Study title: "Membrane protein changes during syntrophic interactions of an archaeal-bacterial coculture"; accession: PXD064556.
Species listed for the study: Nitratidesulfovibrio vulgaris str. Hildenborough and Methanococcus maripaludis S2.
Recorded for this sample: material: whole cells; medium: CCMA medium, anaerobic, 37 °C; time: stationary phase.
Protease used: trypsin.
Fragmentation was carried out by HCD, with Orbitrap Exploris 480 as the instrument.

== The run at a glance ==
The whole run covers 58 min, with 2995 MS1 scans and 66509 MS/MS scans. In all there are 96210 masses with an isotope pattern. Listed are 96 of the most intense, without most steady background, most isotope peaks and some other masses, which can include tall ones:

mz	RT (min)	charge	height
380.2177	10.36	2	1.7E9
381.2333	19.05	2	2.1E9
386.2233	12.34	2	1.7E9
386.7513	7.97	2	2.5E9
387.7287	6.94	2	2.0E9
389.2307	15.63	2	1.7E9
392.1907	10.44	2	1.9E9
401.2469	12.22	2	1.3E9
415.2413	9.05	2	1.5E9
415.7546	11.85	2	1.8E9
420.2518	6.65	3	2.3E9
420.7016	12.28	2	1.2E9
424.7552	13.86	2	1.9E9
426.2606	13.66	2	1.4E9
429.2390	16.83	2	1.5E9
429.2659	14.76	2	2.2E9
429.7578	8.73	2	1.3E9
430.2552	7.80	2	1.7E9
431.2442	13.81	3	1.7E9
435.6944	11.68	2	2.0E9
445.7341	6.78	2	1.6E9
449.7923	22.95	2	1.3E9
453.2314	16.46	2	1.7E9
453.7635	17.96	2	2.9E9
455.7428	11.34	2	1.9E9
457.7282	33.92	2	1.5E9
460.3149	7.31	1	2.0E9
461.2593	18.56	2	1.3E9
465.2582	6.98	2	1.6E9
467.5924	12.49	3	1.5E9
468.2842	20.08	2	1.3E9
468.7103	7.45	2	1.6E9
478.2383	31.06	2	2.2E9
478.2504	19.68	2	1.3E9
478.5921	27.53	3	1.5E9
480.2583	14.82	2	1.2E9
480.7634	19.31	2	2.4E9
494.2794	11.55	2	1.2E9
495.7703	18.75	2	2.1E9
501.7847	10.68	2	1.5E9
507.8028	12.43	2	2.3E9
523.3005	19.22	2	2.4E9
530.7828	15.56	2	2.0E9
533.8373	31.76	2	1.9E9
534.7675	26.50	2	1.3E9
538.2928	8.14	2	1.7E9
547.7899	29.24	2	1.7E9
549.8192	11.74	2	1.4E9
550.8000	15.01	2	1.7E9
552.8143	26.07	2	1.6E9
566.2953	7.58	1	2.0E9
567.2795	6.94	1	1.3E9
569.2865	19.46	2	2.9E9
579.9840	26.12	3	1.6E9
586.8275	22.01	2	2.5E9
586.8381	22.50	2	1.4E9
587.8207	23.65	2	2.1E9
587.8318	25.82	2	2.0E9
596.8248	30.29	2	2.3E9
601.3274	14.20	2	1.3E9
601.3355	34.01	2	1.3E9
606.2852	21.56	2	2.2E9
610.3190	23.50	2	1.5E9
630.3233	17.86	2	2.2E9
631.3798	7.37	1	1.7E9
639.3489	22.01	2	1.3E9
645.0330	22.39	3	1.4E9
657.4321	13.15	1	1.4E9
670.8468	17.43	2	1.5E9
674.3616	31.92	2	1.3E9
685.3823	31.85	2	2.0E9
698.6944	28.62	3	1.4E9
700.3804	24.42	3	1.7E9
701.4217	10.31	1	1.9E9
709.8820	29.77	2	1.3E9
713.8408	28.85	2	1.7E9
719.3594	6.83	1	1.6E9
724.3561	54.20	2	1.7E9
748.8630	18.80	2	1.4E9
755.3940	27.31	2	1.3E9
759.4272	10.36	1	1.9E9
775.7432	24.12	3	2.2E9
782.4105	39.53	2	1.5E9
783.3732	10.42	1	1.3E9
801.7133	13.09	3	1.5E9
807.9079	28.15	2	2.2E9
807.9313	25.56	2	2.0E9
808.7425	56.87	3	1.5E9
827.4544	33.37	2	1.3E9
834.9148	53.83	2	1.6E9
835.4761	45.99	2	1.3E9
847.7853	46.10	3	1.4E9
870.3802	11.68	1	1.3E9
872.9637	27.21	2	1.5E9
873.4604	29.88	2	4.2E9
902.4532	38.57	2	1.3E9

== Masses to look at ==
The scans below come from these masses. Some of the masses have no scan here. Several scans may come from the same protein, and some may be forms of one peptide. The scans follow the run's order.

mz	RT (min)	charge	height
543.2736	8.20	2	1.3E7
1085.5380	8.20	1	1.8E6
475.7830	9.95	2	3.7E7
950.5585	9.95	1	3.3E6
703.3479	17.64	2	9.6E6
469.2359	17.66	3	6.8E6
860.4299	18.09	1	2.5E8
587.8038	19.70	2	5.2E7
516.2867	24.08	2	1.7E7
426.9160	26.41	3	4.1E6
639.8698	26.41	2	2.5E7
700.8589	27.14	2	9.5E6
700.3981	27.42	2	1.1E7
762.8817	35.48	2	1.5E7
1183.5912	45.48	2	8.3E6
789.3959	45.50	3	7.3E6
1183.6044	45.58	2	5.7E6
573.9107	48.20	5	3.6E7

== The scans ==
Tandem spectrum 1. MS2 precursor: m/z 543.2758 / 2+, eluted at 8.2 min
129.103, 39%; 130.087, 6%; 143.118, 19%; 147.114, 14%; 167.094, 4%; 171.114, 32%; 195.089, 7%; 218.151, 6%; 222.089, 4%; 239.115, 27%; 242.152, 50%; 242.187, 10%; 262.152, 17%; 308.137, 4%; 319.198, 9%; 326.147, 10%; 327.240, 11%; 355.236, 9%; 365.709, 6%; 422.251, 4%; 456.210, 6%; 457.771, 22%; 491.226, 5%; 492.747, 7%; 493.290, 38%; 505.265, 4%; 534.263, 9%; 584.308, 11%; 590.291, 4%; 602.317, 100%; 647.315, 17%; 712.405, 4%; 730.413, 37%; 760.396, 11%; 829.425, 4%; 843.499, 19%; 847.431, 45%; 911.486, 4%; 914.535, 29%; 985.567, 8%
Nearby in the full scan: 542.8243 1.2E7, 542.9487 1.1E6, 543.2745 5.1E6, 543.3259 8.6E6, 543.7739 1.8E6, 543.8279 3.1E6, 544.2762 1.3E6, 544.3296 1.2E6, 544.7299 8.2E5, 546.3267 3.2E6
Candidates, best first:
1. THSIGVGGDSR: 0.99
Source protein: Hydantoinase/oxoprolinase family protein (DVU_2240, Q729V7, Nitratidesulfovibrio vulgaris)
Matched peaks: 262.15 y2, 491.23 y5, 590.29 y6, 647.32 y7, 760.40 y8, 847.43 y9, 492.75 y10^2, 239.12 b2, 326.15 b3, 829.43 y9-18, 308.14 b3-18, 534.26 precursor-18^2
Probable second peptide in the scan: VAALKPGETAK/2 at m/z 542.82, with 147.11 y1, 171.11 b2, 218.15 y2, 242.15 b3, 319.20 y3, 355.24 b4, 505.27 y5, 602.32 y6, 730.41 y7, 843.50 y8, 914.54 y9, 985.57 y10

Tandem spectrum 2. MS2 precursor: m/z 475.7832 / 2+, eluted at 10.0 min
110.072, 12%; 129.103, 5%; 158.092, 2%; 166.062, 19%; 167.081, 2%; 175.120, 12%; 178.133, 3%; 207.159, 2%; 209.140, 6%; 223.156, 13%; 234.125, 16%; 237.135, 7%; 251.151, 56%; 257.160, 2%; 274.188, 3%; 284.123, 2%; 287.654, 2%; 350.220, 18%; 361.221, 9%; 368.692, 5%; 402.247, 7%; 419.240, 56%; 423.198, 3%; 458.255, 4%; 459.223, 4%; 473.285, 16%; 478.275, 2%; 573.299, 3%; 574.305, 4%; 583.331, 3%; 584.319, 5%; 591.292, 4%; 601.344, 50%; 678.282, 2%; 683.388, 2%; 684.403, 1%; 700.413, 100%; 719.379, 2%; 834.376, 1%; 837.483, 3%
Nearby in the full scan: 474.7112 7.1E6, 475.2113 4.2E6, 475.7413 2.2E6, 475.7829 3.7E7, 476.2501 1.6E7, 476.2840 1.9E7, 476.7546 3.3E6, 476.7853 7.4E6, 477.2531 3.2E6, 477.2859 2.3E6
Candidates, best first:
1. LHVQAGAVR: 0.99
Source protein: Hydantoinase/oxoprolinase family protein (DVU_2240, Q729V7, Nitratidesulfovibrio vulgaris)
Matched peaks: 175.12 y1, 274.19 y2, 402.25 y4, 473.29 y5, 601.34 y6, 700.41 y7, 419.24 y8^2, 251.15 b2, 350.22 b3, 478.28 b4, 158.09 y1-17, 257.16 y2-17, 584.32 y6-17, 683.39 y7-17, 223.16 a2, 209.14 internal HV-28, 237.14 internal HV, 110.07 immonium H

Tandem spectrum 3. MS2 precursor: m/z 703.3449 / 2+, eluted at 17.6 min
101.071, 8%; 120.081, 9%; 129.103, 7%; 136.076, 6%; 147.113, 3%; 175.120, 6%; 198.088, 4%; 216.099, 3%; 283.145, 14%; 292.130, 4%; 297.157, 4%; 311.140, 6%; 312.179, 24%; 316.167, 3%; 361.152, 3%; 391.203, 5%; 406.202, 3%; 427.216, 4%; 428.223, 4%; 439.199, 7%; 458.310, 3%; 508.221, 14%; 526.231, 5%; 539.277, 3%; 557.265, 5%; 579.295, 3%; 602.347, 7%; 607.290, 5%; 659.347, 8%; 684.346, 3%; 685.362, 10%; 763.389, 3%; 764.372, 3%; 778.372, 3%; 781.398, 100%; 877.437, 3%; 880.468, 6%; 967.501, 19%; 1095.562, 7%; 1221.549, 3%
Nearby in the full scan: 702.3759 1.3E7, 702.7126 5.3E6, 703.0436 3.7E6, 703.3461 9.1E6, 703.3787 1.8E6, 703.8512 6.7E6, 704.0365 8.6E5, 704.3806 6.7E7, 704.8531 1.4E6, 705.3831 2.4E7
Candidates, best first:
1. FYQSVPGSIDHR: 0.90
Source protein: Hydantoinase/oxoprolinase family protein (DVU_2240, Q729V7, Nitratidesulfovibrio vulgaris)
Matched peaks: 175.12 y1, 312.18 y2, 684.35 y6, 781.40 y7, 391.20 y7^2, 880.47 y8, 967.50 y9, 1095.56 y10, 311.14 b2, 439.20 b3, 526.23 b4, 763.39 y7-18, 764.37 y7-17, 539.28 y10-18^2, 508.22 b4-18, 607.29 b5-18, 283.15 a2, 198.09 internal QS-18, 216.10 internal QS, 292.13 internal YQ, 101.07 immonium Q, 120.08 immonium F, 136.08 immonium Y

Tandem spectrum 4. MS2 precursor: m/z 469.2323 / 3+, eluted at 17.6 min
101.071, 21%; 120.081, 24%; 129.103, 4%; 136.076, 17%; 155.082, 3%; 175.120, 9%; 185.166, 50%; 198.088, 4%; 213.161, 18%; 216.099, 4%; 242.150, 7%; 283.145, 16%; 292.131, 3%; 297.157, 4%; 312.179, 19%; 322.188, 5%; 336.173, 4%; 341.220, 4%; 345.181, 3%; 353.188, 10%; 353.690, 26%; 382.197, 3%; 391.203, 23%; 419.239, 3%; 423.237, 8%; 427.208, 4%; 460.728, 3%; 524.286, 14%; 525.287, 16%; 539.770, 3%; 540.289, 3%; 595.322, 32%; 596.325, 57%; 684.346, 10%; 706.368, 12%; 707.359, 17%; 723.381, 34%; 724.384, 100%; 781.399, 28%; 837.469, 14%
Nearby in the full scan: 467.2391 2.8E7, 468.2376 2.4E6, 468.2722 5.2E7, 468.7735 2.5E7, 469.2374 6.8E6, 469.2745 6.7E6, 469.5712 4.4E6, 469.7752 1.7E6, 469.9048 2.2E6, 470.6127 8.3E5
Same neutral mass as scan 3, in a different charge state and at about the same time. Shared peaks include scan 3's y1, y2, y6, y7 and y7^2.
Candidates, best first:
1. FYQSVPGSIDHR: 0.90
Source protein: Hydantoinase/oxoprolinase family protein (DVU_2240, Q729V7, Nitratidesulfovibrio vulgaris)
Matched peaks: 175.12 y1, 312.18 y2, 427.21 y3, 540.29 y4, 684.35 y6, 781.40 y7, 391.20 y7^2, 382.20 y7-18^2, 539.77 y10-17^2, 283.15 a2, 101.07 immonium Q, 120.08 immonium F, 136.08 immonium Y
Probable second peptide in the scan: VLQATTFR/2 at m/z 468.27, with 213.16 b2, 322.19 y2, 341.22 b3, 423.24 y3, 524.29 y4, 595.32 y5, 723.38 y6

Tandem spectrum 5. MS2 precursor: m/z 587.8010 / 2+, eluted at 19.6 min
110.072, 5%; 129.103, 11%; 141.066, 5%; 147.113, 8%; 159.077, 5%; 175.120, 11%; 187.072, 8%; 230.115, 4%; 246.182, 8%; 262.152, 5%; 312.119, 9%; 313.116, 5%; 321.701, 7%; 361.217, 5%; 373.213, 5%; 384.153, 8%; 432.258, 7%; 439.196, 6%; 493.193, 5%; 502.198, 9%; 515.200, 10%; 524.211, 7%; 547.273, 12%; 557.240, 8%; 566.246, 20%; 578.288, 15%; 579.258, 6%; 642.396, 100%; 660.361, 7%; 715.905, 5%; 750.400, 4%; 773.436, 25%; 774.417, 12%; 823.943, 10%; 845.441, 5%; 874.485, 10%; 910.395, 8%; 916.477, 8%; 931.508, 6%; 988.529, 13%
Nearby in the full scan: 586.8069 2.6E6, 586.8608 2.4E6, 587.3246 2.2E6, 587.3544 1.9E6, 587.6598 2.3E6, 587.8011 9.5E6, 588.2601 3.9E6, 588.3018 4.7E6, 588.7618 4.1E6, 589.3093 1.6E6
Candidates, best first:
1. ADGGTMPLAVSR: 0.99
Source protein: Hydantoinase/oxoprolinase family protein (DVU_2240, Q729V7, Nitratidesulfovibrio vulgaris)
Matched peaks: 175.12 y1, 262.15 y2, 361.22 y3, 432.26 y4, 642.40 y6, 321.70 y6^2, 773.44 y7, 874.49 y8, 931.51 y9, 988.53 y10, 187.07 b2, 384.15 b5-18, 159.08 a2

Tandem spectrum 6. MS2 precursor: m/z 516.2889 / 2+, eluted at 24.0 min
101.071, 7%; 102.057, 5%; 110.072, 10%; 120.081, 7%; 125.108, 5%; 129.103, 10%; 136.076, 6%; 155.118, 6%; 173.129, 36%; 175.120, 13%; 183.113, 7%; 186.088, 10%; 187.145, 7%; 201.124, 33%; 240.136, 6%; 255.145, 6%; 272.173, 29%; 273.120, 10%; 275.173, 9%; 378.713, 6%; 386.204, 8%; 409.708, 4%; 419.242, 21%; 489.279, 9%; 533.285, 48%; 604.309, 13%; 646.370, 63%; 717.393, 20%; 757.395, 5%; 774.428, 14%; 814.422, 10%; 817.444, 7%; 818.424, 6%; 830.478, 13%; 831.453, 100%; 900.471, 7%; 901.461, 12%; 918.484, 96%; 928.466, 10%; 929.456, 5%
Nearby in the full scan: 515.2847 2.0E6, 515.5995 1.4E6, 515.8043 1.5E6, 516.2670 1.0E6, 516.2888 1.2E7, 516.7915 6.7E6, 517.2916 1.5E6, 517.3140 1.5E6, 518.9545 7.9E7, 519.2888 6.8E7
Candidates, best first:
1. LSGQLNFPR: 0.99
Source protein: Hydantoinase/oxoprolinase family protein (DVU_2240, Q729V7, Nitratidesulfovibrio vulgaris)
Matched peaks: 175.12 y1, 272.17 y2, 419.24 y3, 533.29 y4, 646.37 y5, 774.43 y6, 831.45 y7, 918.48 y8, 201.12 b2, 386.20 b4, 255.15 y2-17, 757.40 y6-17, 814.42 y7-17, 900.47 y8-18, 901.46 y8-17, 183.11 b2-18, 240.14 b3-18, 173.13 a2, 186.09 internal GQ, 273.12 internal SGQ, 101.07 immonium Q, 120.08 immonium F
Probable second peptide in the scan: VTILDVNTR/2 at m/z 515.80, with 489.28 y4, 604.31 y5, 717.39 y6, 830.48 y7

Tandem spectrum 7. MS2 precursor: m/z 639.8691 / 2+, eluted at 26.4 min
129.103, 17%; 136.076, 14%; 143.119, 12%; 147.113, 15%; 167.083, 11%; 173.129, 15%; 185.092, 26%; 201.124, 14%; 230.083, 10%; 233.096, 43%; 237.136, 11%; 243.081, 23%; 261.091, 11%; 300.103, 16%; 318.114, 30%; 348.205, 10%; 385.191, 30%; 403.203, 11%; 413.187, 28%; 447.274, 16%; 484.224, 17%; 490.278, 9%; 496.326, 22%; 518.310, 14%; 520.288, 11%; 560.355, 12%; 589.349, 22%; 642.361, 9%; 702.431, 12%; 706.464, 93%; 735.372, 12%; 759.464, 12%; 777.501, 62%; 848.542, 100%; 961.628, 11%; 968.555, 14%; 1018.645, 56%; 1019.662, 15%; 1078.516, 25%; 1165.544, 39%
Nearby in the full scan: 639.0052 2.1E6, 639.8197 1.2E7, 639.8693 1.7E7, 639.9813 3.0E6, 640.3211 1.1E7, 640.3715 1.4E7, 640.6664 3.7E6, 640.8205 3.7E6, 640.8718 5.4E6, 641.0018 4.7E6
Candidates, best first:
1. EMGLAAPIHVLK: 0.99
Source protein: Hydantoinase/oxoprolinase family protein (DVU_2240, Q729V7, Nitratidesulfovibrio vulgaris)
Matched peaks: 147.11 y1, 496.33 y4, 706.46 y6, 777.50 y7, 848.54 y8, 961.63 y9, 1018.65 y10, 261.09 b2, 318.11 b3, 129.10 y1-18, 243.08 b2-18, 300.10 b3-18, 413.19 b4-18, 484.22 b5-18, 233.10 a2, 237.14 internal HV, 348.21 internal PIH, 447.27 internal PIHV, 560.36 internal PIHVL

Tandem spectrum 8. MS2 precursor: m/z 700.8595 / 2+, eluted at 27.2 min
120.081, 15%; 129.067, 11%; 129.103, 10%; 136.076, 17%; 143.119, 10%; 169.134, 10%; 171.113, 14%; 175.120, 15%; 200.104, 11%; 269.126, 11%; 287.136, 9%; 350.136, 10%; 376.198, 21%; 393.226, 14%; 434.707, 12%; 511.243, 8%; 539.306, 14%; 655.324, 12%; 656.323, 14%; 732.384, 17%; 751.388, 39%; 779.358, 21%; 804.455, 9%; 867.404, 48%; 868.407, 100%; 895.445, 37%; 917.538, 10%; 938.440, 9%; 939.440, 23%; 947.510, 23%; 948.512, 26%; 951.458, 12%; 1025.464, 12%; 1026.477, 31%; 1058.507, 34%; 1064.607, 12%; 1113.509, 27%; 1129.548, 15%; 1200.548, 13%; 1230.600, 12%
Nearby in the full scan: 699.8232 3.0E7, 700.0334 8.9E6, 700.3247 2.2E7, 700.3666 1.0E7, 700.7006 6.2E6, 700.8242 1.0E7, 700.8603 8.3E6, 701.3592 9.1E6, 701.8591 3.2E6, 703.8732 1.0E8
Candidates, best first:
1. VATAYYNSAVWR: 0.99
Source protein: Hydantoinase/oxoprolinase family protein (DVU_2240, Q729V7, Nitratidesulfovibrio vulgaris)
Matched peaks: 175.12 y1, 732.38 y6, 895.45 y7, 1058.51 y8, 1129.55 y9, 1230.60 y10, 171.11 b2, 143.12 a2, 136.08 immonium Y
Probable second peptide in the scan: AGASSSAPDFDAFR/2 at m/z 699.82, with 129.07 b2, 200.10 b3, 287.14 b4, 393.23 y3, 655.32 y5, 867.40 y7, 938.44 y8

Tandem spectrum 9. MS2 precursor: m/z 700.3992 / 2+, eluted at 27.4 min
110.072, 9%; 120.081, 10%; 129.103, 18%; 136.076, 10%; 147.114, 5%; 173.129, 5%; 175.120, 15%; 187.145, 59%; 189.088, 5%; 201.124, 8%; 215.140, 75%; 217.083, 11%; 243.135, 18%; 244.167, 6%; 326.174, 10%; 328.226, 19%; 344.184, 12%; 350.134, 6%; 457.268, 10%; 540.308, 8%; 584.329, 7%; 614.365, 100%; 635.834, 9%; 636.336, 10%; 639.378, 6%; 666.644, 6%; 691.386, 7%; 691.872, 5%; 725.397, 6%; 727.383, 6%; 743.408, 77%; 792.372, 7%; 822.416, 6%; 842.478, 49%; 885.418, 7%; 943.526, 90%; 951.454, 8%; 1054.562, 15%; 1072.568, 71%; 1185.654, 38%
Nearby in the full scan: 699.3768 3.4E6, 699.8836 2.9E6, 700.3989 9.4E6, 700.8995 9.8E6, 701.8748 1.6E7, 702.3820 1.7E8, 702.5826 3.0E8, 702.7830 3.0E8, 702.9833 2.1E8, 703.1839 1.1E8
Candidates, best first:
1. TLLETVEPAAVTR: 0.99
Source protein: Hydantoinase/oxoprolinase family protein (DVU_2240, Q729V7, Nitratidesulfovibrio vulgaris)
Matched peaks: 175.12 y1, 614.37 y6, 743.41 y7, 842.48 y8, 943.53 y9, 1072.57 y10, 1185.65 y11, 215.14 b2, 328.23 b3, 457.27 b4, 725.40 y7-18, 1054.56 y10-18, 584.33 y11-18^2, 540.31 b5-18, 639.38 b6-18, 187.15 a2, 691.39 precursor-18^2, 173.13 internal TV-28, 201.12 internal TV, 243.14 internal LE, 326.17 internal VEP, 344.18 internal LET

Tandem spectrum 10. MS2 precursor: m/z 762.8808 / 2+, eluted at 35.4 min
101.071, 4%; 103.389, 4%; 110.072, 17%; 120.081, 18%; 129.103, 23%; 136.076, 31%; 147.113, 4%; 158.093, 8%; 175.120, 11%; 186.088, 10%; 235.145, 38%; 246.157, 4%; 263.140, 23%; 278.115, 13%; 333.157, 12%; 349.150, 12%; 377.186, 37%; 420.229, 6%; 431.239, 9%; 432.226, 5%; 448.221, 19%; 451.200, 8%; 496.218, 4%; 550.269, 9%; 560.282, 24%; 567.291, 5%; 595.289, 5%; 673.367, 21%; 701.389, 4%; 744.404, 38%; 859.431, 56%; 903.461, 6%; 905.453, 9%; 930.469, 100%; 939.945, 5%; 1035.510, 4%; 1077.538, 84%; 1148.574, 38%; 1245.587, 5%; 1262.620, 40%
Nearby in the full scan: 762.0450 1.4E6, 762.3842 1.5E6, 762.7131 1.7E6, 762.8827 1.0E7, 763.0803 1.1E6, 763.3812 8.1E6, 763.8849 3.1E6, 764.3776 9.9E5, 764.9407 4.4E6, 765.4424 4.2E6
Candidates, best first:
1. VYNAFADAIENAAR: 0.99
Source protein: Hydantoinase/oxoprolinase family protein (DVU_2240, Q729V7, Nitratidesulfovibrio vulgaris)
Matched peaks: 175.12 y1, 246.16 y2, 431.24 y4, 560.28 y5, 673.37 y6, 744.40 y7, 859.43 y8, 930.47 y9, 1077.54 y10, 1148.57 y11, 1262.62 y12, 263.14 b2, 377.19 b3, 448.22 b4, 595.29 b5, 158.09 y1-17, 1245.59 y12-17, 235.15 a2, 420.23 a4, 186.09 internal NA, 278.12 internal YN, 333.16 internal NAF, 349.15 internal YNA, 496.22 internal YNAF, 120.08 immonium F, 136.08 immonium Y

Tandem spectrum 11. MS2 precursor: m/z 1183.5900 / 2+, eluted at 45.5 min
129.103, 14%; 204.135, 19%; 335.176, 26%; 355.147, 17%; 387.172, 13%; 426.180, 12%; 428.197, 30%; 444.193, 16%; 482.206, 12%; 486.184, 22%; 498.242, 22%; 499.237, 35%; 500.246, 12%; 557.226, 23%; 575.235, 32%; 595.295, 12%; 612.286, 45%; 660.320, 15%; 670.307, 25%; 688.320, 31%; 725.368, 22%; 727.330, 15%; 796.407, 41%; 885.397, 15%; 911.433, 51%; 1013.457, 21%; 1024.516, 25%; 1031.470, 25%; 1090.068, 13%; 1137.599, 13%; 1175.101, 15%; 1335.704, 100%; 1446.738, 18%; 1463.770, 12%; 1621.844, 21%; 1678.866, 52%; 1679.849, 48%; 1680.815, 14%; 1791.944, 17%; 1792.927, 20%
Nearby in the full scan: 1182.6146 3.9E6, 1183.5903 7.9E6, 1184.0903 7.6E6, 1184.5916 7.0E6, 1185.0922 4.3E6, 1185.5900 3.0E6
Candidates, best first:
1. MGPSMALGGTQPTLIDALNYMGK: 0.98
Source protein: Hydantoinase/oxoprolinase family protein (DVU_2240, Q729V7, Nitratidesulfovibrio vulgaris)
Matched peaks: 204.14 y2, 335.18 y3, 498.24 y4, 612.29 y5, 725.37 y6, 796.41 y7, 911.43 y8, 1024.52 y9, 1137.60 y10, 1335.70 y12, 1463.77 y13, 1621.84 y15, 1678.87 y16, 1791.94 y17, 575.24 b6, 688.32 b7, 1031.47 b11, 129.10 y1-18, 1446.74 y13-17, 355.15 b4-18, 486.18 b5-18, 557.23 b6-18, 670.31 b7-18, 727.33 b8-18, 885.40 b10-18, 1013.46 b11-18, 660.32 a7, 387.17 internal PSMA

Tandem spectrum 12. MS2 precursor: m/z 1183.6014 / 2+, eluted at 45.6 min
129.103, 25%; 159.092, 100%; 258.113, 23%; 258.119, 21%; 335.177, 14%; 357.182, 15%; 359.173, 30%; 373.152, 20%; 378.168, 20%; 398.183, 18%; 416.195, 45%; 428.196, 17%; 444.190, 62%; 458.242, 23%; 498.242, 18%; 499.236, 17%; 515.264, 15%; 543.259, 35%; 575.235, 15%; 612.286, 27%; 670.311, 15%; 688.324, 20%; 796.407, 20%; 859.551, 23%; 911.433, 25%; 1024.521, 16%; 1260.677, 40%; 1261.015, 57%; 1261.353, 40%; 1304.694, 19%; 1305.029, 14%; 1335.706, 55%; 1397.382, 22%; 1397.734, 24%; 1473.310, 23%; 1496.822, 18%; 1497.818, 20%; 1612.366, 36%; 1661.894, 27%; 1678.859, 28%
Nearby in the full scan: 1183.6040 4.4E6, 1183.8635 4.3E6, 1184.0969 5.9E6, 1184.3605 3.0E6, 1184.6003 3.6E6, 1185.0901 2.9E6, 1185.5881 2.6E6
Same precursor as scan 11 and at about the same time. Shared peaks include scan 11's y3, y4, y5, y7, y8, y9, y12 and y16.
Candidates, best first:
1. MGPSMALGGTQPTLIDALNYMGK: 0.90
Source protein: Hydantoinase/oxoprolinase family protein (DVU_2240, Q729V7, Nitratidesulfovibrio vulgaris)
Matched peaks: 335.18 y3, 498.24 y4, 612.29 y5, 796.41 y7, 911.43 y8, 1024.52 y9, 1335.71 y12, 1678.86 y16, 575.24 b6, 688.32 b7, 129.10 y1-18, 670.31 b7-18

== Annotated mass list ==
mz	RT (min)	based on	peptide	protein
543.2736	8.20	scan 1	THSIGVGGDSR	Hydantoinase/oxoprolinase family protein (Q729V7)
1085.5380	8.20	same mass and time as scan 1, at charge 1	THSIGVGGDSR	Hydantoinase/oxoprolinase family protein (Q729V7)
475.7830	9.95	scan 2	LHVQAGAVR	Hydantoinase/oxoprolinase family protein (Q729V7)
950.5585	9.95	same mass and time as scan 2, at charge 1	LHVQAGAVR	Hydantoinase/oxoprolinase family protein (Q729V7)
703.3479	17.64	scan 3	FYQSVPGSIDHR	Hydantoinase/oxoprolinase family protein (Q729V7)
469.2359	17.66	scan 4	FYQSVPGSIDHR	Hydantoinase/oxoprolinase family protein (Q729V7)
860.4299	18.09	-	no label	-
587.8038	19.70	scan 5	ADGGTMPLAVSR	Hydantoinase/oxoprolinase family protein (Q729V7)
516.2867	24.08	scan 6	LSGQLNFPR	Hydantoinase/oxoprolinase family protein (Q729V7)
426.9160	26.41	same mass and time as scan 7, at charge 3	EMGLAAPIHVLK	Hydantoinase/oxoprolinase family protein (Q729V7)
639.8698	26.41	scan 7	EMGLAAPIHVLK	Hydantoinase/oxoprolinase family protein (Q729V7)
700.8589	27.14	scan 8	VATAYYNSAVWR	Hydantoinase/oxoprolinase family protein (Q729V7)
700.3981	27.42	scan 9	TLLETVEPAAVTR	Hydantoinase/oxoprolinase family protein (Q729V7)
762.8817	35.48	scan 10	VYNAFADAIENAAR	Hydantoinase/oxoprolinase family protein (Q729V7)
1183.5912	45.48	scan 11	MGPSMALGGTQPTLIDALNYMGK	Hydantoinase/oxoprolinase family protein (Q729V7)
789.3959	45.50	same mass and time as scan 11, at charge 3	MGPSMALGGTQPTLIDALNYMGK	Hydantoinase/oxoprolinase family protein (Q729V7)
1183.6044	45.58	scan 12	MGPSMALGGTQPTLIDALNYMGK	Hydantoinase/oxoprolinase family protein (Q729V7)
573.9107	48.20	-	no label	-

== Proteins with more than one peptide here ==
- Scans 1, 2, 3, 4, 5, 6, 7, 8, 9, 10, 11 and 12: 10 peptides of Hydantoinase/oxoprolinase family protein (DVU_2240, Q729V7, Nitratidesulfovibrio vulgaris). These scans cover residues 45-57, 97-108, 169-177, 179-228, 297-316 and 322-344 of its 550 residues.